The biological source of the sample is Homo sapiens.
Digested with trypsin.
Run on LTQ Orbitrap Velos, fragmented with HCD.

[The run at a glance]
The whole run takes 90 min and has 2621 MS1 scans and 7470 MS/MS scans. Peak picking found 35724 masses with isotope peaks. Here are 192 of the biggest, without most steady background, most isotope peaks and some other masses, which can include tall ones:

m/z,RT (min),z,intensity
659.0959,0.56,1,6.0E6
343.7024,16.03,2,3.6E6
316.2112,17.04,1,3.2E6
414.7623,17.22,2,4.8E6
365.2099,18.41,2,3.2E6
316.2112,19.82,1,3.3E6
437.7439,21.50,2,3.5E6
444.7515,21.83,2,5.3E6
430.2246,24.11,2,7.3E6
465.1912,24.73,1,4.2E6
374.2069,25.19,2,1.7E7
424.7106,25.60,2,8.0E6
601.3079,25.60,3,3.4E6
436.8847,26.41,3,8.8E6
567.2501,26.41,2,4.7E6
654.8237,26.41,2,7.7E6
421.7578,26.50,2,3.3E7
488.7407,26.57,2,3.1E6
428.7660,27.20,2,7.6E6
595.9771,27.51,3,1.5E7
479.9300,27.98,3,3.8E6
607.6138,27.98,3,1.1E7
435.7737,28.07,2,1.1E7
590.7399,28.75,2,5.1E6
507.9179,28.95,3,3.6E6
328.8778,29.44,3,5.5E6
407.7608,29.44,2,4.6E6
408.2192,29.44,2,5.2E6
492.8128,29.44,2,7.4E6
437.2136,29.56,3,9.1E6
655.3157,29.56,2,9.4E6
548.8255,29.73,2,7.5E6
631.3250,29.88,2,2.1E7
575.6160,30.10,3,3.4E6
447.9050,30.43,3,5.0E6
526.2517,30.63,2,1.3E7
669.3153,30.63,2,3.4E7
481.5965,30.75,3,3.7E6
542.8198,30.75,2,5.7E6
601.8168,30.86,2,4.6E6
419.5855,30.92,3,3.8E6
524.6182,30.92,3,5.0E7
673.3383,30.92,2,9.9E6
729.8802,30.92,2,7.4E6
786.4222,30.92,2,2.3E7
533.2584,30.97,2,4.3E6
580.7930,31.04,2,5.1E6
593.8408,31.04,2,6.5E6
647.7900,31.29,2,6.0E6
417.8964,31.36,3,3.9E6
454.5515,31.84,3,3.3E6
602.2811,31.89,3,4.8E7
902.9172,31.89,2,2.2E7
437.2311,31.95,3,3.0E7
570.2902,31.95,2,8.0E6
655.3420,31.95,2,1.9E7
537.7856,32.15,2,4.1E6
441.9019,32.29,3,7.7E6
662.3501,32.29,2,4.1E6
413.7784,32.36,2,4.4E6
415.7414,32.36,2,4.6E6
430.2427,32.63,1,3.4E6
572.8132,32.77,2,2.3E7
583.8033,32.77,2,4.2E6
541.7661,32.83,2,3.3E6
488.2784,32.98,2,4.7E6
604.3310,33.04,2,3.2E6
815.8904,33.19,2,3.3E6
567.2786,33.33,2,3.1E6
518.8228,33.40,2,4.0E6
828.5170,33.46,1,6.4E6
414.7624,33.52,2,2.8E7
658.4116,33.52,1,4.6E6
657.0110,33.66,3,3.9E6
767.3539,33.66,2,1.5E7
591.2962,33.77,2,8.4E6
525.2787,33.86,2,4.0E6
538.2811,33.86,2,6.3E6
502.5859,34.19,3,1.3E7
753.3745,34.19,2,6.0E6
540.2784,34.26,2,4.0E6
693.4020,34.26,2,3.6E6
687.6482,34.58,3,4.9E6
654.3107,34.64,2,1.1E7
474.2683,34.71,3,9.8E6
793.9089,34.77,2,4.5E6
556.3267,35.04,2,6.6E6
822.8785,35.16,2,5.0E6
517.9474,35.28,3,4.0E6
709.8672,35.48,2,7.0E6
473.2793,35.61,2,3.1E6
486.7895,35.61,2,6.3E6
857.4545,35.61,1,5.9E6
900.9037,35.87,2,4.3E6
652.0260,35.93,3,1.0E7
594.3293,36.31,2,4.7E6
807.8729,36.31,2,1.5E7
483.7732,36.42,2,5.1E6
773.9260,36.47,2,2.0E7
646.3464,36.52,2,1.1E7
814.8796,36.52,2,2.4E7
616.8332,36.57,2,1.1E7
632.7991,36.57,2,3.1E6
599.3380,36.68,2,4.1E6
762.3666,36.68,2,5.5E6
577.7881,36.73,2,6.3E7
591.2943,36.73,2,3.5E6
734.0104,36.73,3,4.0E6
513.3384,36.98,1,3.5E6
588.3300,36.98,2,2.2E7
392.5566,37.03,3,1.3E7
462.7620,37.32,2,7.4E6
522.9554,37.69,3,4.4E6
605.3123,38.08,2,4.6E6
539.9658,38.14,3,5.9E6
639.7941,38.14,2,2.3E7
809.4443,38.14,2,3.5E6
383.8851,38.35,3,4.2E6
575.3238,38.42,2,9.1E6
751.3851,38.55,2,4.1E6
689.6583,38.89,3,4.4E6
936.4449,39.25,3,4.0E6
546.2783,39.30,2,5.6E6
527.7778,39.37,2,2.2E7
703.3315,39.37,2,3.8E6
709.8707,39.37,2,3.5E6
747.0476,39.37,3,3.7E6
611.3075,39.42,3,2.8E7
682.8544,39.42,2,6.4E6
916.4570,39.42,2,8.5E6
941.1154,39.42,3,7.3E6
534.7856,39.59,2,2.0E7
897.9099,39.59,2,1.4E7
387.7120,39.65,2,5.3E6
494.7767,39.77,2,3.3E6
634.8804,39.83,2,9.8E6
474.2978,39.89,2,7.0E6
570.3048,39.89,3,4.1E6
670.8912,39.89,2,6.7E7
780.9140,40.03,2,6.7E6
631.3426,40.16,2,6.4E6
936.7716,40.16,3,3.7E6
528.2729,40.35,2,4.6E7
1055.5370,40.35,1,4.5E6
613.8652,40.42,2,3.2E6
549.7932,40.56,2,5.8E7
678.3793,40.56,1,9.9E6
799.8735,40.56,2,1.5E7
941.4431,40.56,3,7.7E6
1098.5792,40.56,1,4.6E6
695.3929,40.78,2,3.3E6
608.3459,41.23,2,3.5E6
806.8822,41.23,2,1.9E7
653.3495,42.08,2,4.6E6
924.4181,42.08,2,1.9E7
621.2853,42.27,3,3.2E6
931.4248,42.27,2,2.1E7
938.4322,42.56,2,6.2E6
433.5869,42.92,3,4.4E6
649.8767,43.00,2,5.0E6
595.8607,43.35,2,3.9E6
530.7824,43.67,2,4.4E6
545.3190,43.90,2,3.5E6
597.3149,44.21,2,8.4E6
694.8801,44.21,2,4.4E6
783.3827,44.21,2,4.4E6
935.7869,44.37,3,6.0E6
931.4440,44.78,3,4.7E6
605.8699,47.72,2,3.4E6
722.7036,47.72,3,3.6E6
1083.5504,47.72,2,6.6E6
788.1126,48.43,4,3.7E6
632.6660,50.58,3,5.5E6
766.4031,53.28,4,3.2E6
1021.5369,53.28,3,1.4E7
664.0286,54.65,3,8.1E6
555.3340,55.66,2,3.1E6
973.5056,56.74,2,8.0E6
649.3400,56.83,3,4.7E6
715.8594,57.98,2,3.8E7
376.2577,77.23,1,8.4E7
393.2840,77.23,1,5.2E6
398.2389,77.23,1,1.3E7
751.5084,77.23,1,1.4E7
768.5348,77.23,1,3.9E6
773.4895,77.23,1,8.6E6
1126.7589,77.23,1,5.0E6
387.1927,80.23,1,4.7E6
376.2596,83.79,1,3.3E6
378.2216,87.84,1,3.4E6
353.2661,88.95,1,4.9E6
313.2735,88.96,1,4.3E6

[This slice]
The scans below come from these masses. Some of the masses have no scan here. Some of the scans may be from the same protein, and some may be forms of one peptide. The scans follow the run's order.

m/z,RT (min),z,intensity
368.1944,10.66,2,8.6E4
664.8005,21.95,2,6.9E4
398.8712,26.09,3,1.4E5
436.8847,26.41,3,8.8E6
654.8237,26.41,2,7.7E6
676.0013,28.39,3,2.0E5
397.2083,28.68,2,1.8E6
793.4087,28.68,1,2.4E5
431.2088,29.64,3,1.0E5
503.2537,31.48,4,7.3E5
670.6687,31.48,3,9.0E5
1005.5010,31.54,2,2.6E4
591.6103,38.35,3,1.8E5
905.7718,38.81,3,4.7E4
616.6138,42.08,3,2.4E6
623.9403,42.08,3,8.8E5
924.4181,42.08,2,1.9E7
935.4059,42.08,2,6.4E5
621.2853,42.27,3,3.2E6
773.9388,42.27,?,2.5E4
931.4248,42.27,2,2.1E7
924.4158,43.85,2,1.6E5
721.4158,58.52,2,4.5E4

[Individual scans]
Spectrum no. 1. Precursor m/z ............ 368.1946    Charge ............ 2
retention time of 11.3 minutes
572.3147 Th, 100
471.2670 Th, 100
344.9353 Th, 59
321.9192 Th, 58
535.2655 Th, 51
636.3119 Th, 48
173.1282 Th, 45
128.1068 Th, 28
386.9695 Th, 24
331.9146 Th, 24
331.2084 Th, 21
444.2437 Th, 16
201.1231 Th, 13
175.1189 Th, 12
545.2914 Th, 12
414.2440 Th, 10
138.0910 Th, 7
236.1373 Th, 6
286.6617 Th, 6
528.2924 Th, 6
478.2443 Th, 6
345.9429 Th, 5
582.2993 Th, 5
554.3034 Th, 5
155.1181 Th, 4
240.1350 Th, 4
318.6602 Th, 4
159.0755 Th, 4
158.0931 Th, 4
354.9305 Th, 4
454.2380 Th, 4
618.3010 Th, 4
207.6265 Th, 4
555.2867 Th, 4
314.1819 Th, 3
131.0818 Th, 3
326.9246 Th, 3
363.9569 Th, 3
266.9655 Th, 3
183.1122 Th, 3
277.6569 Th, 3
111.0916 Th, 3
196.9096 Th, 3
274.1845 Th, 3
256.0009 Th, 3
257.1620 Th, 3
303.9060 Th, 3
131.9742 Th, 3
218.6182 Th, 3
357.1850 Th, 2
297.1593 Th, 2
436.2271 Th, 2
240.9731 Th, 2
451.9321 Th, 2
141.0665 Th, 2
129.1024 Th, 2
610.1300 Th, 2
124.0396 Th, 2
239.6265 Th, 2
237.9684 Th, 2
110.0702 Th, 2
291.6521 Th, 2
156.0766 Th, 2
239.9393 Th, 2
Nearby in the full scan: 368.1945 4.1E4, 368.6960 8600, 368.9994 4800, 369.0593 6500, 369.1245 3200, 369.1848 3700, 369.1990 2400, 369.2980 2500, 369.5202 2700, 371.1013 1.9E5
Fragment assignments: y1 +R 175.1189 | y2 +V 274.1845 | y3 +G 331.2084 | y4 +M[Oxidation] 478.2443 | y4^2 239.6265 | y5 +G 535.2655 | y6 +T 636.3119 | y6^2 318.6602 | b2 +VT 201.1231 | y1-17 158.0931 | y2-17 257.1620 | y3-17 314.1819 | y4-64 414.2440 | y4-64^2 207.6265 | y5-64 471.2670 | y6-64 572.3147 | y6-18 618.3010 | y6-64^2 286.6617 | b2-18 183.1122 | b3-18 240.1350 | a2 173.1282
Proposed peptide: VTGM[Oxidation]GVR
ID confidence: very high
Other candidates: -
Source protein: Caspase-7 (CASP7, P55210)

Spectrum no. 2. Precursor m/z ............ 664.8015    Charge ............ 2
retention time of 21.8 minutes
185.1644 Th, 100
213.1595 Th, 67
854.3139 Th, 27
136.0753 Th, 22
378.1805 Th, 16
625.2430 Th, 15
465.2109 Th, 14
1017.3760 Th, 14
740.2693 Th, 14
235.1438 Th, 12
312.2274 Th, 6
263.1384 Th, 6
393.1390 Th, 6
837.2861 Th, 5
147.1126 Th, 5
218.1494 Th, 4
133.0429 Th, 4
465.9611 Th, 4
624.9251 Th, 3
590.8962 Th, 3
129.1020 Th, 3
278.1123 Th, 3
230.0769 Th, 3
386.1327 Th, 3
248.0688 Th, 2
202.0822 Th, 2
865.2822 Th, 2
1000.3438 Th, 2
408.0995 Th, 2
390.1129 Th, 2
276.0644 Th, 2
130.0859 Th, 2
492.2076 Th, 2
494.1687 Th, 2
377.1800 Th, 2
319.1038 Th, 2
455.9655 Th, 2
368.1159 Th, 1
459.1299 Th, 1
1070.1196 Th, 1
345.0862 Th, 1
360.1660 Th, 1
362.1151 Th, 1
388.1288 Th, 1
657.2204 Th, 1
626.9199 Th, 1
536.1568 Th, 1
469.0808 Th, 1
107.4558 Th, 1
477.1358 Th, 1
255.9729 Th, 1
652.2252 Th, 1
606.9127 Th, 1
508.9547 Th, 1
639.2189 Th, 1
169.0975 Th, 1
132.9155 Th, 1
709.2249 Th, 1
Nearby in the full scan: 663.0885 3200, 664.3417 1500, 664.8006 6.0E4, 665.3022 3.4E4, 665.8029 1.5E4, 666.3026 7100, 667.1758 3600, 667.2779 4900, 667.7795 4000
Fragment assignments: y1 +K 147.1126 | y2 +A 218.1494 | y3 +C[Carbamidomethyl] 378.1805 | y4 +S 465.2109 | y5 +C[Carbamidomethyl] 625.2430 | y6 +D 740.2693 | y7 +N 854.3139 | y8 +Y 1017.3760 | b2 +VI 213.1595 | b3 +V 312.2274 | y1-18 129.1020 | y1-17 130.0859 | y7-17 837.2861 | y8-17 1000.3438 | a2 185.1644 | int ND-28 202.0822 | int ND 230.0769 | int VY-28 235.1438 | int C[Carbamidomethyl]S 248.0688 | int VY 263.1384 | int DC[Carbamidomethyl] 276.0644 | int YN 278.1123 | int SC[Carbamidomethyl]A 319.1038 | int VYN 377.1800 | int YND 393.1390 | int C[Carbamidomethyl]SC[Carbamidomethyl] 408.0995 | int NDC[Carbamidomethyl]S 477.1358 | int VYND 492.2076 | imm. C(cam) 133.0429 | imm. Y 136.0753
Proposed peptide: VIVYNDC[Carbamidomethyl]SC[Carbamidomethyl]AK
ID confidence: very high
Other candidates: -
Source protein: Caspase-7 (CASP7, P55210)

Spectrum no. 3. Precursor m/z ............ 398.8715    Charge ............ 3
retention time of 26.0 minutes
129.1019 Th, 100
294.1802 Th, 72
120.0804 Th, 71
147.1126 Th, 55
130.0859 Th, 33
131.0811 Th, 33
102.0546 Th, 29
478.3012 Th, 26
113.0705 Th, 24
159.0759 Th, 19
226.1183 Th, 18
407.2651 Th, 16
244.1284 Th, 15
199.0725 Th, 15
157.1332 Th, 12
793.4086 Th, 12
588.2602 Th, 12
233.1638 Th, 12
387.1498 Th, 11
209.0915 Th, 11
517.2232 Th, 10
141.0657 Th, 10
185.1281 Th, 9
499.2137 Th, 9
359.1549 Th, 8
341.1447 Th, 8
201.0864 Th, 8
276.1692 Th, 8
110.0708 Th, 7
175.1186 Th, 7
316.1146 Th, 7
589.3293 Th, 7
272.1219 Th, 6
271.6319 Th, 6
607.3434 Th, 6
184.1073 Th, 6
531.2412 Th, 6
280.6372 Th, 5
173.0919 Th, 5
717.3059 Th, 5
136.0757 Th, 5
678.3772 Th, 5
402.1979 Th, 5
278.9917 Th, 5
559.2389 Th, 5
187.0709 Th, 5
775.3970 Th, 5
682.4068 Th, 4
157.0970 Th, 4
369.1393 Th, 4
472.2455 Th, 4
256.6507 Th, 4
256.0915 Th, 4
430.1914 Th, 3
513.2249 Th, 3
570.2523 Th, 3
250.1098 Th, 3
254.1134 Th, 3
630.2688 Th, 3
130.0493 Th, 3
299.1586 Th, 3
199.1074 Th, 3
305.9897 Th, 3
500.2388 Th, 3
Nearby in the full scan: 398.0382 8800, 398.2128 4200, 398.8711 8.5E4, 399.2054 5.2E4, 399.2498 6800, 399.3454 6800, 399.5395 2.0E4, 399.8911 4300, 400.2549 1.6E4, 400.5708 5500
Fragment assignments: y1 +K 147.1126 | y2 +F 294.1802 | y3 +L 407.2651 | y4 +A 478.3012 | y5 +E 607.3434 | y6 +A 678.3772 | y7 +D 793.4086 | b2 +GT 159.0759 | b4 +DK 402.1979 | b5 +D 517.2232 | b6 +A 588.2602 | b7 +E 717.3059 | b7^2 359.1549 | y1-18 129.1019 | y1-17 130.0859 | y2-18 276.1692 | y5-18 589.3293 | y7-18 775.3970 | b2-18 141.0657 | b3-18 256.0915 | b5-18 499.2137 | b5-18^2 250.1098 | b6-18 570.2523 | a2 131.0811 | int AL-28 157.1332 | int AE-28 173.0919 | int AL 185.1281 | int DA 187.0709 | int AE 201.0864 | int DK 244.1284 | int AEA-18 254.1134 | int AEA 272.1219 | int DAE 316.1146 | int DAEA 387.1498 | int DKDA 430.1914 | imm. E 102.0546 | imm. F 120.0804
Proposed peptide: GTDKDAEALFK
ID confidence: very high
Other candidates: -
Source protein: Caspase-7 (CASP7, P55210)

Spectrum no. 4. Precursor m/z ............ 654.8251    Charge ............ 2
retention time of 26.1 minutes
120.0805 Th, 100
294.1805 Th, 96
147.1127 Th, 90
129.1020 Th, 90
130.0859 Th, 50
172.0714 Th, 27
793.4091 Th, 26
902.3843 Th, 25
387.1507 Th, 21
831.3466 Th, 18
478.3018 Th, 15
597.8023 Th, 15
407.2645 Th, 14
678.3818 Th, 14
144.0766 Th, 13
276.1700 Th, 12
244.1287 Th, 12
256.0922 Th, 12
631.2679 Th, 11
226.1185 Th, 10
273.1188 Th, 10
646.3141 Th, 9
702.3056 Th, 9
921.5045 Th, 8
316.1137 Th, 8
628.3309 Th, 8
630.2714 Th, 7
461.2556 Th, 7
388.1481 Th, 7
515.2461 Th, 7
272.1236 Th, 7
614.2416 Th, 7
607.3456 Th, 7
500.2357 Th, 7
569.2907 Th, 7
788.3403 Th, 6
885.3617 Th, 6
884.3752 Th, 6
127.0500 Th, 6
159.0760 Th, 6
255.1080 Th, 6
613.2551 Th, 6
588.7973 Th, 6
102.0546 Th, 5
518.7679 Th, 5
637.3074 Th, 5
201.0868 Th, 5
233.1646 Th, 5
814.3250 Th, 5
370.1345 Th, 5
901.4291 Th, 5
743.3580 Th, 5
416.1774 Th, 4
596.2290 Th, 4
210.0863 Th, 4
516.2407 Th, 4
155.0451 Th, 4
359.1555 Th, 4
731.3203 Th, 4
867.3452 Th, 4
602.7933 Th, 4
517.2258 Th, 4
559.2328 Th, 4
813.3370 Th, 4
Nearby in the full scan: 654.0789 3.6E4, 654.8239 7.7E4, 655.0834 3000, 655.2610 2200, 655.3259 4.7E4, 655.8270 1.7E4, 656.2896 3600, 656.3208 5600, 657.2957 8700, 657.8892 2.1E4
Relative to scan 3, the neutral mass is about 114.04 Da heavier. Shared peaks include scan 3's y1, y2, y3, y4, y5, y6 and y7. Shifted by that mass: that scan's b2 to 273.1188 (b3 here), b4 to 516.2407 (b5 here), b5 to 631.2679 (b6 here), b6 to 702.3056 (b7 here), b7 to 831.3466 (b8 here).
Fragment assignments: y1 +K 147.1127 | y2 +F 294.1805 | y3 +L 407.2645 | y4 +A 478.3018 | y5 +E 607.3456 | y6 +A 678.3818 | y7 +D 793.4091 | y8 +K 921.5045 | y8^2 461.2556 | y9^2 +D 518.7679 | y10^2 +T 569.2907 | y11^2 +G 597.8023 | b2 +NG 172.0714 | b3 +T 273.1188 | b4 +D 388.1481 | b5 +K 516.2407 | b6 +D 631.2679 | b7 +A 702.3056 | b8 +E 831.3466 | b8^2 416.1774 | b9 +A 902.3843 | y1-18 129.1020 | y1-17 130.0859 | y2-18 276.1700 | y11-18^2 588.7973 | b2-17 155.0451 | b3-18 255.1080 | b3-17 256.0922 | b4-18 370.1345 | b6-18 613.2551 | b6-17 614.2416 | b8-18 813.3370 | b8-17 814.3250 | b9-18 884.3752 | b9-17 885.3617 | a2 144.0766 | p-17^2 646.3141 | int GT 159.0760 | int AE 201.0868 | int DK 244.1287 | int AEA 272.1236 | int DAE 316.1137 | int DKD 359.1555 | int DAEA 387.1507 | imm. E 102.0546 | imm. F 120.0805
Proposed peptide: NGTDKDAEALFK
ID confidence: very high
Other candidates: -
Source protein: Caspase-7 (CASP7, P55210)

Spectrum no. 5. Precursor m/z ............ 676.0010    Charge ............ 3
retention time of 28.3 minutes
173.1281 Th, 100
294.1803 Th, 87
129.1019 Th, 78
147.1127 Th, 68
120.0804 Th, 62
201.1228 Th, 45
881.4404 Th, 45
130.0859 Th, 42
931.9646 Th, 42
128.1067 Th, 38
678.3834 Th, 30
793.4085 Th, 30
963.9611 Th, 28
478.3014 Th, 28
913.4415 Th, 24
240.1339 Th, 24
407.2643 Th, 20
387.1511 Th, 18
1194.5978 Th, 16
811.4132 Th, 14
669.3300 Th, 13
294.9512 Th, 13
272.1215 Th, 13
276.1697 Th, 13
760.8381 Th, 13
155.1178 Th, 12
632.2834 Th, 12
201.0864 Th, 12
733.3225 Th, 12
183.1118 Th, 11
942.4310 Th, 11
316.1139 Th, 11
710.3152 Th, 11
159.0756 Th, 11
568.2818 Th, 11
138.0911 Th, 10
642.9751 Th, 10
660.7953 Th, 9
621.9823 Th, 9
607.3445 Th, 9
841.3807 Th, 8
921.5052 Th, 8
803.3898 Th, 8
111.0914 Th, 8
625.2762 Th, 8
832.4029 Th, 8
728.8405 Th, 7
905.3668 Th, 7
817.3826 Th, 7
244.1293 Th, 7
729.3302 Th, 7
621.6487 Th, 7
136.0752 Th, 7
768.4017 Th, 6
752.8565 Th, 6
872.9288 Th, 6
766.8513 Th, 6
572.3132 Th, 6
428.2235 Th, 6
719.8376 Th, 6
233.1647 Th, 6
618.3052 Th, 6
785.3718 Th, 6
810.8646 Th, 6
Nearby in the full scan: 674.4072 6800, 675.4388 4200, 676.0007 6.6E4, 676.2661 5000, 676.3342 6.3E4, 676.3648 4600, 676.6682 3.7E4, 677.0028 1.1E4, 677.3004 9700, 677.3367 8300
Relative to scan 4, the neutral mass is about 717.35 Da heavier. Recurring here: scan 4's y1, y2, y3, y4, y5, y6, y7 and y8.
Fragment assignments: y1 +K 147.1127 | y2 +F 294.1803 | y3 +L 407.2643 | y4 +A 478.3014 | y5 +E 607.3445 | y6 +A 678.3834 | y7 +D 793.4085 | y8 +K 921.5052 | y11 +GTD 1194.5978 | y15^2 811.4132 | y17^2 +GM[Oxidation] 913.4415 | y18^2 +T 963.9611 | y18^3 642.9751 | b2 +VT 201.1228 | b8 832.4029 | y1-18 129.1019 | y1-17 130.0859 | y2-18 276.1697 | y17-64^2 881.4404 | y18-64^2 931.9646 | b2-18 183.1118 | b3-18 240.1339 | b8-64 768.4017 | a2 173.1281 | int TG 159.0756 | int AE 201.0864 | int DK 244.1293 | int AEA 272.1215 | int DAE 316.1139 | int DAEA 387.1511 | int GVRN[Deamidated] 428.2235 | imm. F 120.0804
Proposed peptide: VTGM[Oxidation]GVRN[Deamidated]GTDKDAEALFK
ID confidence: high
Other candidates: -
Source protein: Caspase-7 (CASP7, P55210)

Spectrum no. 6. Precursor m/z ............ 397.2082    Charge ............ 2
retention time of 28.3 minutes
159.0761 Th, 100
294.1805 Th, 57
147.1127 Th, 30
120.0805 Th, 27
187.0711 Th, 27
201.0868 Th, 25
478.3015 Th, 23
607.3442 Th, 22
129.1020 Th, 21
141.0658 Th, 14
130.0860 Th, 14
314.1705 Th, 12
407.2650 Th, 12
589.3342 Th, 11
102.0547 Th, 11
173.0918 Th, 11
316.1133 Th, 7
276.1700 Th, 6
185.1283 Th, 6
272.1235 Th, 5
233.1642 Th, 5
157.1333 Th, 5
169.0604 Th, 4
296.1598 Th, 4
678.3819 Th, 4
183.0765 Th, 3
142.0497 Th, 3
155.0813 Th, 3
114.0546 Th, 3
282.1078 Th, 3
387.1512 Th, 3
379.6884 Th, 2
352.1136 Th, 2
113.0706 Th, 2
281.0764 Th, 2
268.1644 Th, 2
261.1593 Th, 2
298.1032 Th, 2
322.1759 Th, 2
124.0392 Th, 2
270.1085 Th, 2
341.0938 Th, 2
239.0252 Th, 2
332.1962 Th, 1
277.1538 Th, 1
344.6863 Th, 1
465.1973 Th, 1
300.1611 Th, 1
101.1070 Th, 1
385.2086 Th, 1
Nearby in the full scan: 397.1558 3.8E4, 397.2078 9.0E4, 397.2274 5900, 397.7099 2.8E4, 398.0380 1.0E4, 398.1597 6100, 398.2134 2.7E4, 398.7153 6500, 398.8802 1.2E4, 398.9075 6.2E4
Relative to scan 3, this peptide measures about 401.19 Da lighter. Recurring here: scan 3's y1, y2, y3, y4, y5 and y6. Shifted by that mass: scan 3's b6 to 187.0711 (b2 here), b7 to 316.1133 (b3 here).
Fragment assignments: y1 +K 147.1127 | y2 +F 294.1805 | y3 +L 407.2650 | y4 +A 478.3015 | y5 +E 607.3442 | y6 +A 678.3819 | b2 +DA 187.0711 | b3 +E 316.1133 | b4 +A 387.1512 | y1-18 129.1020 | y1-17 130.0860 | y2-18 276.1700 | y2-17 277.1538 | y5-18 589.3342 | b2-18 169.0604 | b3-18 298.1032 | a2 159.0761 | int AL-28 157.1333 | int AE-28 173.0918 | int AE-18 183.0765 | int AL 185.1283 | int AE 201.0868 | int LF-28 233.1642 | int LF 261.1593 | int AEA 272.1235 | int EAL-18 296.1598 | int EAL 314.1705 | int ALF 332.1962 | int AEAL 385.2086 | imm. K 101.1070 | imm. E 102.0547 | imm. F 120.0805
Proposed peptide: DAEALFK
ID confidence: very high
Other candidates: -
Source protein: Caspase-7 (CASP7, P55210)

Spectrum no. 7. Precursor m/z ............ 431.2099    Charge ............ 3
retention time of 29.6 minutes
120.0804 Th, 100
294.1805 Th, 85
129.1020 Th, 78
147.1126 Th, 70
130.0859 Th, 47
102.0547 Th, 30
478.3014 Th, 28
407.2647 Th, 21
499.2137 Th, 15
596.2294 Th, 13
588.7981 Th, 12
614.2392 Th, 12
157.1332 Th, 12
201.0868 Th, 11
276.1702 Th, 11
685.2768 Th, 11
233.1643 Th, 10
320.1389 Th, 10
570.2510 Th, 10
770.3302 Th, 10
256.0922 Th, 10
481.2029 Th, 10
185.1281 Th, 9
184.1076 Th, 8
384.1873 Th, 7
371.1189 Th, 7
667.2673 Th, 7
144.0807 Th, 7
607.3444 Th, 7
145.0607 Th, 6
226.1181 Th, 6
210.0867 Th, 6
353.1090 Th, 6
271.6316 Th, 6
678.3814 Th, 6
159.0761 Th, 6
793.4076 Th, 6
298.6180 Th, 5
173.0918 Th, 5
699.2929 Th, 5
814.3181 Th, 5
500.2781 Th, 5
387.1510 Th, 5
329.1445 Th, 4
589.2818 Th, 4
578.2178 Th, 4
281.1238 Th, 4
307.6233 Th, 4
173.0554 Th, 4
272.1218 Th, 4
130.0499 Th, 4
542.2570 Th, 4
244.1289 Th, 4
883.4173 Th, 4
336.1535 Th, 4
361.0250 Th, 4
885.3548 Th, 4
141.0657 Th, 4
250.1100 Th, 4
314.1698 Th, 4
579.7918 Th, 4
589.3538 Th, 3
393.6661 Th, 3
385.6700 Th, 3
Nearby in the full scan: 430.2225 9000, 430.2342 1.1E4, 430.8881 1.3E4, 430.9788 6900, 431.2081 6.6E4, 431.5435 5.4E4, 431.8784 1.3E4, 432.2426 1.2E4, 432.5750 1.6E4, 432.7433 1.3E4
Against scan 4, the neutral mass is about 17.03 Da lighter. The peaks in common include scan 4's y1, y2, y3, y4, y5, y6 and y7. Moved by the same mass: scan 4's b3 to 256.0922, b4 to 371.1189, b5 to 499.2137, b6 to 614.2392, b7 to 685.2768.
Fragment assignments: y1 +K 147.1126 | y2 +F 294.1805 | y3 +L 407.2647 | y4 +A 478.3014 | y5 +E 607.3444 | y6 +A 678.3814 | y7 +D 793.4076 | b3 +N[Ammonia-loss]GT 256.0922 | b4 +D 371.1189 | b5 +K 499.2137 | b5^2 250.1100 | b6 +D 614.2392 | b6^2 307.6233 | b7 +A 685.2768 | b8 +E 814.3181 | b9 +A 885.3548 | y1-18 129.1020 | y1-17 130.0859 | y2-18 276.1702 | y11-18^2 588.7981 | b4-18 353.1090 | b5-18 481.2029 | b6-18 596.2294 | b6-18^2 298.6180 | b7-18 667.2673 | int GT-18 141.0657 | int AL-28 157.1332 | int GT 159.0761 | int AE-28 173.0918 | int AL 185.1281 | int AE 201.0868 | int DK 244.1289 | int AEA 272.1218 | int EAL 314.1698 | int DAEA 387.1510 | imm. E 102.0547 | imm. F 120.0804
Proposed peptide: N[Ammonia-loss]GTDKDAEALFK
ID confidence: moderate
Other candidates: -
Source protein: Caspase-7 (CASP7, P55210), if the peptide is right

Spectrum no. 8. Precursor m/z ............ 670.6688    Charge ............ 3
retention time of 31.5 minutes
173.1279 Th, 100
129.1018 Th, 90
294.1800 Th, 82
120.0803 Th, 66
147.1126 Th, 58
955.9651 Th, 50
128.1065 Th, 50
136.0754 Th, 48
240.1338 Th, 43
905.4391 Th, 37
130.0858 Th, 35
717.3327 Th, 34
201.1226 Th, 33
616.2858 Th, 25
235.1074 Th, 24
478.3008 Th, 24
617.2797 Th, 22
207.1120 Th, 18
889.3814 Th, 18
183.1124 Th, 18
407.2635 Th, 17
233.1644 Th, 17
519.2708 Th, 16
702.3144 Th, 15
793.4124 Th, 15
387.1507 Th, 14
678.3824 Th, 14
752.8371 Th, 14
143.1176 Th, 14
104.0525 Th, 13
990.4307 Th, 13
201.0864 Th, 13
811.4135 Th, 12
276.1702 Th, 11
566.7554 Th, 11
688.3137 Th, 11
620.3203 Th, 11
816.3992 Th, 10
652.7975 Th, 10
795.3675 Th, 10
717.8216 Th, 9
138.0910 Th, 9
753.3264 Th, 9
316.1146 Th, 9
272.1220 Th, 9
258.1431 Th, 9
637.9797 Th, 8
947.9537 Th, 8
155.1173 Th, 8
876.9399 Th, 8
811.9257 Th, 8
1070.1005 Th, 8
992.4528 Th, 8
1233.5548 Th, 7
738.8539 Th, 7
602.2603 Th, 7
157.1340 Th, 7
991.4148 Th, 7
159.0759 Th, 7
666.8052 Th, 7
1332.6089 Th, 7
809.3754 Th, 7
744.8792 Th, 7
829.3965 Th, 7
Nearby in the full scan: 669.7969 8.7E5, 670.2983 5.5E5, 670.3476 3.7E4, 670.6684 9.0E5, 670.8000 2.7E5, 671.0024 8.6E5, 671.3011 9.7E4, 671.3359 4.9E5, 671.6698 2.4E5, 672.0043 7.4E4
Relative to scan 5, the neutral mass is about 16.00 Da lighter. Recurring here: scan 5's b2, y1, y2, y3, y4, y6, y7 and y15^2. Shifted by that mass, divided by the ion's charge: scan 5's b8 to 816.3992, y17^2 to 905.4391, y18^2 to 955.9651.
Fragment assignments: y1 +K 147.1126 | y2 +F 294.1800 | y3 +L 407.2635 | y4 +A 478.3008 | y6 +AE 678.3824 | y7 +D 793.4124 | y15^2 811.4135 | y16^2 +M 876.9399 | y17^2 +G 905.4391 | y18^2 +T 955.9651 | b2 +VT 201.1226 | b3 +G 258.1431 | b8 816.3992 | b13 1332.6089 | b13^2 666.8052 | y1-18 129.1018 | y1-17 130.0858 | y2-18 276.1702 | b2-18 183.1124 | b3-18 240.1338 | a2 173.1279 | int TG 159.0759 | int AE 201.0864 | int AEA 272.1220 | int DAE 316.1146 | int DAEA 387.1507 | imm. M 104.0525 | imm. F 120.0803
Proposed peptide: VTGMGVRN[Deamidated]GTDKDAEALFK
ID confidence: high
Other candidates: -
Source protein: Caspase-7 (CASP7, P55210)

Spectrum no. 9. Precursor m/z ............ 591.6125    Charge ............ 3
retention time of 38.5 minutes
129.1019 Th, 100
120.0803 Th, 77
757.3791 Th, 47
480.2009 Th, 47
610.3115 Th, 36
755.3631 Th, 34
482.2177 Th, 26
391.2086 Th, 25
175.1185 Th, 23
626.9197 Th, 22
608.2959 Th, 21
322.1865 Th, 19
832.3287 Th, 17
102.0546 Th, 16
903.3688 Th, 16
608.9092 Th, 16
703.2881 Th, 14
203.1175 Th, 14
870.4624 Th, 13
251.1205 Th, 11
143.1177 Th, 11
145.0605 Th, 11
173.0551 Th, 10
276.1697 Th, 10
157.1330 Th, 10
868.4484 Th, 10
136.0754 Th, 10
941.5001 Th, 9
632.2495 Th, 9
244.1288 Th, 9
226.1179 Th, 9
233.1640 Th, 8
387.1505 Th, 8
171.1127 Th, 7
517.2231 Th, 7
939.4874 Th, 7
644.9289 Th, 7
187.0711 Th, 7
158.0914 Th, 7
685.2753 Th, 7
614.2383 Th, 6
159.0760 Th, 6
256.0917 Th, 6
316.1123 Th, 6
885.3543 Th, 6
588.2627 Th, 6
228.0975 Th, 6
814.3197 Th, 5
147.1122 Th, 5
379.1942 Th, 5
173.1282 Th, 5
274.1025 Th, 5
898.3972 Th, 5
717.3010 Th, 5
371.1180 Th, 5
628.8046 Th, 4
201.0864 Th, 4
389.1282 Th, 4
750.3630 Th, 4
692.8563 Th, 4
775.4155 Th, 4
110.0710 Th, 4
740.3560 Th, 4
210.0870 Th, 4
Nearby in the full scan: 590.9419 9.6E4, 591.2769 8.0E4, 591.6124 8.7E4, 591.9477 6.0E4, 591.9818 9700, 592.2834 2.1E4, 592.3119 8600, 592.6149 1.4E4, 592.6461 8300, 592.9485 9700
Fragment assignments: y1 +R 175.1185 | y2 +F 322.1865 | y3 +C[Carbamidomethyl] 482.2177 | y4 +K 610.3115 | y5 +F 757.3791 | y5^2 379.1942 | y6 +L 870.4624 | y7 +A 941.5001 | y10^2 +DAE 628.8046 | y11^2 +K 692.8563 | y12^2 +D 750.3630 | b2 +N[Deamidated]G 173.0551 | b3 +T 274.1025 | b4 +D 389.1282 | b5 +K 517.2231 | b6 +D 632.2495 | b7 +A 703.2881 | b8 +E 832.3287 | b9 +A 903.3688 | y1-17 158.0914 | y5-17 740.3560 | b3-18 256.0917 | b4-18 371.1180 | b6-18 614.2383 | b7-18 685.2753 | b8-18 814.3197 | b9-18 885.3543 | a2 145.0605 | int GT 159.0760 | int DA 187.0711 | int AE 201.0864 | int DK 244.1288 | int FK 276.1697 | int DAE 316.1123 | int DAEA 387.1505 | imm. E 102.0546 | imm. F 120.0803
Proposed peptide: N[Deamidated]GTDKDAEALFKC[Carbamidomethyl]FR
ID confidence: very high
Other candidates: -
Source protein: Caspase-7 (CASP7, P55210)

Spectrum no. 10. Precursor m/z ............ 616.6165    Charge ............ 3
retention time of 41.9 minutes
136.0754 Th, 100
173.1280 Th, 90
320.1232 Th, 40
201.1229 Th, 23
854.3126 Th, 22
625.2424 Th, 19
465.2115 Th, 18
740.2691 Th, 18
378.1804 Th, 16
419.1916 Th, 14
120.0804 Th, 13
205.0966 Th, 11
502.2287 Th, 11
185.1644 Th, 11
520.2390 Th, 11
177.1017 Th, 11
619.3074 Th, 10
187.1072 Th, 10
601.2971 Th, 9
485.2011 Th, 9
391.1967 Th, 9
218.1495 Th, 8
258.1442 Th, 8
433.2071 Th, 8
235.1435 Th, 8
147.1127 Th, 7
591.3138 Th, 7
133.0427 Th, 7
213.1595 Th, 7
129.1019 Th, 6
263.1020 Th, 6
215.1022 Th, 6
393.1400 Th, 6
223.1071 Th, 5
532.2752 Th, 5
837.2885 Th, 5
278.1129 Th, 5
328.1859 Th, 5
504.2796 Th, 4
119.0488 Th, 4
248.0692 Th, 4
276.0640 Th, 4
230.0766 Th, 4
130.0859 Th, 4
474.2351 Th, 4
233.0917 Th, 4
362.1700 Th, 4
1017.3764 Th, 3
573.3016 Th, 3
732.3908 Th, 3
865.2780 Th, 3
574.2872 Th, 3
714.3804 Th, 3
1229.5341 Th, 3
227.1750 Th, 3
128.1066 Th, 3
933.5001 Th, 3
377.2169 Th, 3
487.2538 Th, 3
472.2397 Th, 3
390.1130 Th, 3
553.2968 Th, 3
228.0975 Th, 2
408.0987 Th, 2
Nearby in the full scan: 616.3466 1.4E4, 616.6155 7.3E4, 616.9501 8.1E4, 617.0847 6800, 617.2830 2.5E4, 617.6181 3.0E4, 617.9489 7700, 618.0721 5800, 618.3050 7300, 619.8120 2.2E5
Against scan 2, the neutral mass is about 519.24 Da heavier. Recurring here: that scan's y1, y2, y3, y4, y5, y6, y7 and y8. Moved by the same mass: scan 2's b2 to 732.3908 (b7 here).
Fragment assignments: y1 +K 147.1127 | y2 +A 218.1495 | y3 +C[Carbamidomethyl] 378.1804 | y4 +S 465.2115 | y5 +C[Carbamidomethyl] 625.2424 | y6 +D 740.2691 | y7 +N 854.3126 | y8 +Y 1017.3764 | y10 +IV 1229.5341 | b2 +SL 201.1229 | b3 +G 258.1442 | b5 +FD 520.2390 | b6 +V 619.3074 | b7 +I 732.3908 | y1-18 129.1019 | y1-17 130.0859 | y7-17 837.2885 | b5-18 502.2287 | b6-18 601.2971 | b7-18 714.3804 | a2 173.1280 | a6 591.3138 | int GF-28 177.1017 | int VI-28 185.1644 | int DV-28 187.1072 | int GF 205.0966 | int VI 213.1595 | int DV 215.1022 | int ND 230.0766 | int C[Carbamidomethyl]S 248.0692 | int FD 263.1020 | int DC[Carbamidomethyl] 276.0640 | int YN 278.1129 | int GFD 320.1232 | int DVI 328.1859 | int FDV 362.1700 | int YND 393.1400 | int C[Carbamidomethyl]SC[Carbamidomethyl] 408.0987 | int GFDV 419.1916 | int LGFD 433.2071 | imm. F 120.0804 | imm. C(cam) 133.0427 | imm. Y 136.0754
Proposed peptide: SLGFDVIVYNDC[Carbamidomethyl]SC[Carbamidomethyl]AK
ID confidence: very high
Other candidates: -
Source protein: Caspase-7 (CASP7, P55210)

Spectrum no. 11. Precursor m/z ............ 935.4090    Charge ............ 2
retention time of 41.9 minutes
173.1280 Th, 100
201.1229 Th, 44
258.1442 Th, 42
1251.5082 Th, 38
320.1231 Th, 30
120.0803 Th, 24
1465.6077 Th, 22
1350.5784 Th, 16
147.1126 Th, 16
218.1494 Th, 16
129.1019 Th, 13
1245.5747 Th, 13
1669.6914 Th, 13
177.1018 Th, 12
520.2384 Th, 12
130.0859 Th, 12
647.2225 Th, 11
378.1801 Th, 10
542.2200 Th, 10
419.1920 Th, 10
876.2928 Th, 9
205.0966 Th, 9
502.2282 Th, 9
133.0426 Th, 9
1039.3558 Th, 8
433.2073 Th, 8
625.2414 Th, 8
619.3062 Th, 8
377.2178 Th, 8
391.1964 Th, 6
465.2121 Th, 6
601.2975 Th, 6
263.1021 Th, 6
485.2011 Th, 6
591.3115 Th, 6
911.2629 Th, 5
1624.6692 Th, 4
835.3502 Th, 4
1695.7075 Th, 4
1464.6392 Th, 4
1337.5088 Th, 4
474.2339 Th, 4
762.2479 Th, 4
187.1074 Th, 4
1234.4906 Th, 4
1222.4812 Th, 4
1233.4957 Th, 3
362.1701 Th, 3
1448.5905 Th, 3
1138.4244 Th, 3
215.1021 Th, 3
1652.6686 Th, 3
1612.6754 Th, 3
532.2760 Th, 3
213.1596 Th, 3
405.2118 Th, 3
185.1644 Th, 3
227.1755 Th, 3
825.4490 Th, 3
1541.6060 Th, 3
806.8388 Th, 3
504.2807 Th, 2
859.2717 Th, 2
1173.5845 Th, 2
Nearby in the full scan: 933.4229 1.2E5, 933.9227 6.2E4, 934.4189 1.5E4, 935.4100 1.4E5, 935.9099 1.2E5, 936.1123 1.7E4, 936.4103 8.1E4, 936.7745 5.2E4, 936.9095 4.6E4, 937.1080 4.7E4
Against scan 10, the neutral mass is about 21.98 Da heavier. The peaks in common include that scan's b3, b5, b6, y1, y2, y3, y4 and y5. Moved by the same mass: that scan's y6 to 762.2479, y7 to 876.2928, y8 to 1039.3558, y10 to 1251.5082.
Fragment assignments: y1 +K 147.1126 | y2 +A 218.1494 | y3 +C[Carbamidomethyl] 378.1801 | y4 +S 465.2121 | y5 +C[Carbamidomethyl] 625.2414 | y6 +D[Cation:Na] 762.2479 | y7 +N 876.2928 | y8 +Y 1039.3558 | y9 +V 1138.4244 | y10 +I 1251.5082 | y11 +V 1350.5784 | y12 +D 1465.6077 | y13 +F 1612.6754 | y13^2 806.8388 | y14 +G 1669.6914 | y14^2 835.3502 | b2 +SL 201.1229 | b3 +G 258.1442 | b4 +F 405.2118 | b5 +D 520.2384 | b6 +V 619.3062 | b11 1245.5747 | b14 +C[Carbamidomethyl]SC[Carbamidomethyl] 1652.6686 | y1-18 129.1019 | y1-17 130.0859 | y7-17 859.2717 | y10-18 1233.4957 | y10-17 1234.4906 | b5-18 502.2282 | b6-18 601.2975 | a2 173.1280 | a4 377.2178 | a6 591.3115 | a14 1624.6692 | int GF-28 177.1018 | int VI-28 185.1644 | int DV-28 187.1074 | int GF 205.0966 | int VI 213.1596 | int DV 215.1021 | int FD 263.1021 | int GFD 320.1231 | int FDV 362.1701 | int GFDV 419.1920 | int LGFD 433.2073 | imm. F 120.0803 | imm. C(cam) 133.0426
Proposed peptide: SLGFDVIVYNDC[Carbamidomethyl]SC[Carbamidomethyl]AK with a sodium ion in place of a proton (+21.982 Da); the site is not settled
ID confidence: high
Other candidates: -
Source protein: Caspase-7 (CASP7, P55210)

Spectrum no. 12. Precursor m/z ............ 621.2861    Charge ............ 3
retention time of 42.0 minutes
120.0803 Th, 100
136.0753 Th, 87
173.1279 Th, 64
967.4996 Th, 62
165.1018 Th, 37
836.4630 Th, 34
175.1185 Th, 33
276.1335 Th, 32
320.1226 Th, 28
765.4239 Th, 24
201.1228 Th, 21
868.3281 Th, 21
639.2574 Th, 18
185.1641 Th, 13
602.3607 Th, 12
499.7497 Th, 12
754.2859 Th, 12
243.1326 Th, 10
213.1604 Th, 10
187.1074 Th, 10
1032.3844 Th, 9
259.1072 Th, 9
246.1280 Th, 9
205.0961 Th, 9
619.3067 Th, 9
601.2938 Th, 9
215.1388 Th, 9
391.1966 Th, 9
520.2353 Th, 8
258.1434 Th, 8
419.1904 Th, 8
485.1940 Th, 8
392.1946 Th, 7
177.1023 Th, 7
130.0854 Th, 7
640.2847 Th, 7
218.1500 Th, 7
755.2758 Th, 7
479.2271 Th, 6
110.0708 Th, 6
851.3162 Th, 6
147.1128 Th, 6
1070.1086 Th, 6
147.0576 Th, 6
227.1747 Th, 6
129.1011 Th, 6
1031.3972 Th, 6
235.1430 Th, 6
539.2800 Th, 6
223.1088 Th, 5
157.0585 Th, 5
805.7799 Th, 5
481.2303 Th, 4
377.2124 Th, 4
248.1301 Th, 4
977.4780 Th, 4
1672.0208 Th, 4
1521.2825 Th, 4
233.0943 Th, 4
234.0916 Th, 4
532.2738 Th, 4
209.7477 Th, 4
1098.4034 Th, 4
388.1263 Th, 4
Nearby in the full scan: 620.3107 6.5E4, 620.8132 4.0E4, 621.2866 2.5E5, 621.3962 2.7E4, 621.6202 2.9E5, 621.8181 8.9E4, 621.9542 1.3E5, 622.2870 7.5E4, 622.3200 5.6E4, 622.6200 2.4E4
Relative to scan 10, this peptide measures about 14.01 Da heavier. The peaks in common include that scan's b2, b3, b5, b6, y1 and y2. Moved by the same mass: scan 10's y3 to 392.1946, y4 to 479.2271, y5 to 639.2574, y6 to 754.2859, y7 to 868.3281.
Fragment assignments: y1 +K 147.1128 | y2 +A 218.1500 | y3 +C[Propionamide] 392.1946 | y4 +S 479.2271 | y5 +C[Carbamidomethyl] 639.2574 | y6 +D 754.2859 | y7 +N 868.3281 | y8 +Y 1031.3972 | b2 +SL 201.1228 | b3 +G 258.1434 | b5 +FD 520.2353 | b6 +V 619.3067 | y1-18 129.1011 | y1-17 130.0854 | b6-18 601.2938 | a2 173.1279 | int GF-28 177.1023 | int VI-28 185.1641 | int GF 205.0961 | int VI 213.1604 | int GFD 320.1226 | int GFDV 419.1904 | imm. F 120.0803 | imm. Y 136.0753
Proposed peptide: SLGFDVIVYNDC[Carbamidomethyl]SC[Propionamide]AK
ID confidence: high
Other candidates: -
Source protein: Caspase-7 (CASP7, P55210)

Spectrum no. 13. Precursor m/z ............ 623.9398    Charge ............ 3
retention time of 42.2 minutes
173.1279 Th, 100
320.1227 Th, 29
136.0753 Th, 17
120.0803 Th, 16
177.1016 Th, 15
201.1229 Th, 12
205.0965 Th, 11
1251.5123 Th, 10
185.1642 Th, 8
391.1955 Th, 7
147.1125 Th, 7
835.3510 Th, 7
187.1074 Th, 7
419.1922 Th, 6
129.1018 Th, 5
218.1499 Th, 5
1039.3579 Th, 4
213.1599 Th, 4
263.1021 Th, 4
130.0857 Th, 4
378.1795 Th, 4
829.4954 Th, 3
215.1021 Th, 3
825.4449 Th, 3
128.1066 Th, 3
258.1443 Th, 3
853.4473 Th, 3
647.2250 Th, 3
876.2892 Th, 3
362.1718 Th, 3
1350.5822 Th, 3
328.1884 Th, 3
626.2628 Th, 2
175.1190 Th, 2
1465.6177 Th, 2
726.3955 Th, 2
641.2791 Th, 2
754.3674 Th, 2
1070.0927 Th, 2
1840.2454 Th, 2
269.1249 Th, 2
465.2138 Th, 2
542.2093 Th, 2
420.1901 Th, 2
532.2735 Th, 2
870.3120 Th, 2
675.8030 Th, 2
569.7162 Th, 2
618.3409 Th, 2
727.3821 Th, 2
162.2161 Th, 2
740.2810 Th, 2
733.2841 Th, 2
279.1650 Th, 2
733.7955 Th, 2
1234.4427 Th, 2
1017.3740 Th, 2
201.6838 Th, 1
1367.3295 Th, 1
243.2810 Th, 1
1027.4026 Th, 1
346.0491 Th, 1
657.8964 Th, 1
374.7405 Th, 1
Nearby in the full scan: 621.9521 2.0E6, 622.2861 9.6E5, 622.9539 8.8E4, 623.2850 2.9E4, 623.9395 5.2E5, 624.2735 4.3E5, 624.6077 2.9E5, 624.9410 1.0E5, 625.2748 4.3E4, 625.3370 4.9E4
Same neutral mass as scan 11, in a different charge state and at about the same time. The peaks in common include that scan's y3, y4, y7, y8, y10, y11, y12 and y14^2.
Fragment assignments: y1 +K 147.1125 | y2 +A 218.1499 | y3 +C[Carbamidomethyl] 378.1795 | y4 +S 465.2138 | y7 +ND[Cation:Na]C[Carbamidomethyl] 876.2892 | y8 +Y 1039.3579 | y9^2 +V 569.7162 | y10 +I 1251.5123 | y10^2 626.2628 | y11 +V 1350.5822 | y12 +D 1465.6177 | y14^2 +GF 835.3510 | b2 +SL 201.1229 | b3 +G 258.1443 | y1-18 129.1018 | y1-17 130.0857 | a2 173.1279 | int GF-28 177.1016 | int VI-28 185.1642 | int DV-28 187.1074 | int GF 205.0965 | int VI 213.1599 | int DV 215.1021 | int FD 263.1021 | int GFD 320.1227 | int DVI 328.1884 | int FDV 362.1718 | int GFDV 419.1922 | imm. F 120.0803 | imm. Y 136.0753
Proposed peptide: SLGFDVIVYNDC[Carbamidomethyl]SC[Carbamidomethyl]AK and a sodium ion in place of a proton (+21.982 Da), position not fixed by the fragments
ID confidence: high
Other candidates: -
Source protein: Caspase-7 (CASP7, P55210)

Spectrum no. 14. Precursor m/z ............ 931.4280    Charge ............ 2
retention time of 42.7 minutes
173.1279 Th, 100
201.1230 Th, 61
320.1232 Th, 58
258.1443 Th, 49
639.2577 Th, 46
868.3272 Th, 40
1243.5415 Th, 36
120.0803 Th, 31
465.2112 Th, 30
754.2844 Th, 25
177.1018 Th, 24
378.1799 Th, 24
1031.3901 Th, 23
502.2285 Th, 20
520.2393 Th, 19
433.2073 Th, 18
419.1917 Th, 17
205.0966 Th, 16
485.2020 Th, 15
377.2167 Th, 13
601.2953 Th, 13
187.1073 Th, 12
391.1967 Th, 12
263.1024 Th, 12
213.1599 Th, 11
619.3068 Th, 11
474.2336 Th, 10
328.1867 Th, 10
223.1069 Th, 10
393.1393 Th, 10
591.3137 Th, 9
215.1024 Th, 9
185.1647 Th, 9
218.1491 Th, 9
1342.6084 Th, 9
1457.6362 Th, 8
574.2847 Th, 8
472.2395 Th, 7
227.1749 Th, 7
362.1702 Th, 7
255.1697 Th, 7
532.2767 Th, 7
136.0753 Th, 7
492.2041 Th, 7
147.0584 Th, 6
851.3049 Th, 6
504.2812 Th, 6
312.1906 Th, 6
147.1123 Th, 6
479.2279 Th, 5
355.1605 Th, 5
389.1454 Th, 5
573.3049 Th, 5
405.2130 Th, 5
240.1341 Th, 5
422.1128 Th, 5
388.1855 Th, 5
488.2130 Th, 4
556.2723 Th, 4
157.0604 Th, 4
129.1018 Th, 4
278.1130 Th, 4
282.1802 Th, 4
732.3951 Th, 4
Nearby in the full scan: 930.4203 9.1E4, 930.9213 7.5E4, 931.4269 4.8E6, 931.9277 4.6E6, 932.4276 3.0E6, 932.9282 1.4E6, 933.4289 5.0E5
Same neutral mass as scan 12, at another charge. A modification may sit on another residue here, which would move the fragments between the two sites. Recurring here: that scan's b5, b6, y1, y2, y5, y6, y7 and y8.
Fragment assignments: y1 +K 147.1123 | y2 +A 218.1491 | y3 +C[Carbamidomethyl] 378.1799 | y4 +S 465.2112 | y5 +C[Propionamide] 639.2577 | y6 +D 754.2844 | y7 +N 868.3272 | y8 +Y 1031.3901 | y10 +IV 1243.5415 | y11 +V 1342.6084 | y12 +D 1457.6362 | b2 +SL 201.1230 | b3 +G 258.1443 | b4 +F 405.2130 | b5 +D 520.2393 | b6 +V 619.3068 | b7 +I 732.3951 | y1-18 129.1018 | y7-17 851.3049 | b3-18 240.1341 | b5-18 502.2285 | b6-18 601.2953 | a2 173.1279 | a4 377.2167 | a6 591.3137 | int GF-28 177.1018 | int VI-28 185.1647 | int DV-28 187.1073 | int GF 205.0966 | int VI 213.1599 | int DV 215.1024 | int FD 263.1024 | int YN 278.1130 | int GFD 320.1232 | int DVI 328.1867 | int FDV 362.1702 | int YND 393.1393 | int GFDV 419.1917 | int C[Propionamide]SC[Carbamidomethyl] 422.1128 | int LGFD 433.2073 | int VYND 492.2041 | imm. F 120.0803 | imm. Y 136.0753
Proposed peptide: SLGFDVIVYNDC[Propionamide]SC[Carbamidomethyl]AK
ID confidence: high
Other candidates: -
Source protein: Caspase-7 (CASP7, P55210)

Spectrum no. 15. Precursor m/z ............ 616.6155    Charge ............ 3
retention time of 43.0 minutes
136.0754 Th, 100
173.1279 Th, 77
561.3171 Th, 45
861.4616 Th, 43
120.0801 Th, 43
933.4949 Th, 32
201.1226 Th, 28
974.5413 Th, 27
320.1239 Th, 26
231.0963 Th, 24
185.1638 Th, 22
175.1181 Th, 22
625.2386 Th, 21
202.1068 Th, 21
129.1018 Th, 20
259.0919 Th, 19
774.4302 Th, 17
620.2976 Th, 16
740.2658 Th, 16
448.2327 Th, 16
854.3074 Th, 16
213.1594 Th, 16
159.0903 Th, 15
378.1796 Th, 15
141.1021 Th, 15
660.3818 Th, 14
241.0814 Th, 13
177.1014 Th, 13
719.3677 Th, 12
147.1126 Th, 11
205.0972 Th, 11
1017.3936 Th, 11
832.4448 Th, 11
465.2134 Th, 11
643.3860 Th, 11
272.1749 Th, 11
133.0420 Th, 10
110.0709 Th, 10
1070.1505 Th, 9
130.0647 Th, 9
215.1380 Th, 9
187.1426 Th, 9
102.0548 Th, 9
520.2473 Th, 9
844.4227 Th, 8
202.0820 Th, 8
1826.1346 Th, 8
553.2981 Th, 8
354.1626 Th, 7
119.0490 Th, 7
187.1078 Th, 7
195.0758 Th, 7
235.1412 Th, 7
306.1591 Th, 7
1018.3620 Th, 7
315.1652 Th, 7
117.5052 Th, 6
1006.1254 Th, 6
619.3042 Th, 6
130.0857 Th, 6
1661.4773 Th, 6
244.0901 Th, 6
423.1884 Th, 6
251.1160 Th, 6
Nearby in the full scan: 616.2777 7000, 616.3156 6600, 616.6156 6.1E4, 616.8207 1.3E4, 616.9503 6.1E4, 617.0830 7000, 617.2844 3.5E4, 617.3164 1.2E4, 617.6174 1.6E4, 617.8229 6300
Same precursor as scan 10. Shared peaks include that scan's b6, y1, y3, y4, y5, y6, y7 and y8.
Fragment assignments: y1 +K 147.1126 | y3 +C[Carbamidomethyl]A 378.1796 | y4 +S 465.2134 | y5 +C[Carbamidomethyl] 625.2386 | y6 +D 740.2658 | y7 +N 854.3074 | y8 +Y 1017.3936 | b2 +SL 201.1226 | b5 +GFD 520.2473 | b6 +V 619.3042 | y1-18 129.1018 | y1-17 130.0857 | a2 173.1279 | int GFD 320.1239 | imm. F 120.0801 | imm. C(cam) 133.0420 | imm. Y 136.0754
Proposed peptide: SLGFDVIVYNDC[Carbamidomethyl]SC[Carbamidomethyl]AK
ID confidence: very high
Other candidates: -
Source protein: Caspase-7 (CASP7, P55210)

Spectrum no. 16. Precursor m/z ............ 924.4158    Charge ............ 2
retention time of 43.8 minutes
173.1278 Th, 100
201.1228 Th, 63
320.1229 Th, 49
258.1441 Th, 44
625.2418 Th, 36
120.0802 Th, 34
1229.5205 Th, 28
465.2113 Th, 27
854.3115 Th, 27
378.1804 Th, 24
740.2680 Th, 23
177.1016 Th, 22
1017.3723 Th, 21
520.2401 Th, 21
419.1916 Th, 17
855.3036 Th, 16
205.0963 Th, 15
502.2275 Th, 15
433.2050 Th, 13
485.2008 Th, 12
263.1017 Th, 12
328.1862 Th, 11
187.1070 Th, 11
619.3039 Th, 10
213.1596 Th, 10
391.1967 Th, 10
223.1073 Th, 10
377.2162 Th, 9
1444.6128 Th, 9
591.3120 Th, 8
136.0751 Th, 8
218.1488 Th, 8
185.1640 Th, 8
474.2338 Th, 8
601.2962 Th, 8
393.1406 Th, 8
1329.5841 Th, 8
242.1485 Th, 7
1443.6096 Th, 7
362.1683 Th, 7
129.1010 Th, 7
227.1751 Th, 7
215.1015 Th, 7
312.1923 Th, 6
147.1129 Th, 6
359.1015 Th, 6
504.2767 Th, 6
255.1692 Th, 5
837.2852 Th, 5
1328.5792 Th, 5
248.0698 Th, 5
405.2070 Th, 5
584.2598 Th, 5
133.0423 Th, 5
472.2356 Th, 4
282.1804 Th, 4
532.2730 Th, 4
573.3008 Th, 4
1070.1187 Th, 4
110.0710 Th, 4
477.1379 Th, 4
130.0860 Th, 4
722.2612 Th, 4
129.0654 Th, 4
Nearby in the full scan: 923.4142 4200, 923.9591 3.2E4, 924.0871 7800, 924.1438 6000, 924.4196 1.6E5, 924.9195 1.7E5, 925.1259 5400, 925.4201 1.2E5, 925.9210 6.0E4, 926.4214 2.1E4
The same neutral mass as scan 15, in a different charge state. Shared peaks include scan 15's b6, y1, y3, y4, y5, y6, y7 and y8.
Fragment assignments: y1 +K 147.1129 | y2 +A 218.1488 | y3 +C[Carbamidomethyl] 378.1804 | y4 +S 465.2113 | y5 +C[Carbamidomethyl] 625.2418 | y6 +D 740.2680 | y7 +N 854.3115 | y8 +Y 1017.3723 | y10 +IV 1229.5205 | y11 +V 1328.5792 | y12 +D 1443.6096 | b2 +SL 201.1228 | b3 +G 258.1441 | b4 +F 405.2070 | b5 +D 520.2401 | b6 +V 619.3039 | y1-18 129.1010 | y1-17 130.0860 | y6-18 722.2612 | y7-17 837.2852 | b5-18 502.2275 | b6-18 601.2962 | a2 173.1278 | a4 377.2162 | a6 591.3120 | int GF-28 177.1016 | int VI-28 185.1640 | int DV-28 187.1070 | int GF 205.0963 | int VI 213.1596 | int DV 215.1015 | int C[Carbamidomethyl]S 248.0698 | int FD 263.1017 | int GFD 320.1229 | int DVI 328.1862 | int FDV 362.1683 | int YND 393.1406 | int GFDV 419.1916 | int LGFD 433.2050 | int NDC[Carbamidomethyl]S 477.1379 | imm. F 120.0802 | imm. C(cam) 133.0423 | imm. Y 136.0751 | y11 13C 1329.5841 | y12 13C 1444.6128
Proposed peptide: SLGFDVIVYNDC[Carbamidomethyl]SC[Carbamidomethyl]AK
ID confidence: very high
Other candidates: -
Source protein: Caspase-7 (CASP7, P55210)

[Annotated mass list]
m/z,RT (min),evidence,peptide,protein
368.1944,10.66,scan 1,VTGM[Oxidation]GVR,CASP7
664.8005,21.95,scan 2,VIVYNDC[Carbamidomethyl]SC[Carbamidomethyl]AK,CASP7
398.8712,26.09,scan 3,GTDKDAEALFK,CASP7
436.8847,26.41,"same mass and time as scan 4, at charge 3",NGTDKDAEALFK,CASP7
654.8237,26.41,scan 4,NGTDKDAEALFK,CASP7
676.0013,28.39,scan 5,VTGM[Oxidation]GVRN[Deamidated]GTDKDAEALFK,CASP7
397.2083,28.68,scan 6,DAEALFK,CASP7
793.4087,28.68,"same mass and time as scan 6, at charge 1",DAEALFK,CASP7
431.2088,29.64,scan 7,N[Ammonia-loss]GTDKDAEALFK (uncertain),"CASP7, if the peptide is right"
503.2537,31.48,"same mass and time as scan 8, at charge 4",VTGMGVRN[Deamidated]GTDKDAEALFK,CASP7
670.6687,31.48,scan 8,VTGMGVRN[Deamidated]GTDKDAEALFK,CASP7
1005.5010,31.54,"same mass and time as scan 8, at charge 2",VTGMGVRN[Deamidated]GTDKDAEALFK,CASP7
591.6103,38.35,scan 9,N[Deamidated]GTDKDAEALFKC[Carbamidomethyl]FR,CASP7
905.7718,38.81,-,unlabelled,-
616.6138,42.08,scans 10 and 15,SLGFDVIVYNDC[Carbamidomethyl]SC[Carbamidomethyl]AK,CASP7
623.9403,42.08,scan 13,SLGFDVIVYNDC[Carbamidomethyl]SC[Carbamidomethyl]AK with a sodium ion in place of a proton (+21.982 Da); the site is not settled,CASP7
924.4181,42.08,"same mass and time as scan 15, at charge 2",SLGFDVIVYNDC[Carbamidomethyl]SC[Carbamidomethyl]AK,CASP7
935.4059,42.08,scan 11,"SLGFDVIVYNDC[Carbamidomethyl]SC[Carbamidomethyl]AK, carrying a sodium ion in place of a proton (+21.982 Da) at an undetermined site",CASP7
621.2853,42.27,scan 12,SLGFDVIVYNDC[Carbamidomethyl]SC[Propionamide]AK,CASP7
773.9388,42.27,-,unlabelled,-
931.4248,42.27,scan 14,SLGFDVIVYNDC[Propionamide]SC[Carbamidomethyl]AK,CASP7
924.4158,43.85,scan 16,SLGFDVIVYNDC[Carbamidomethyl]SC[Carbamidomethyl]AK,CASP7
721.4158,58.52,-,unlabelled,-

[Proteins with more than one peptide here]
- Scans 1, 2, 3, 4, 5, 6, 8, 9, 10, 11, 12, 13, 14, 15 and 16: 8 peptides of Caspase-7 (CASP7, P55210). These scans cover residues 81-118 of its 303 residues. Scan 7 may belong here too.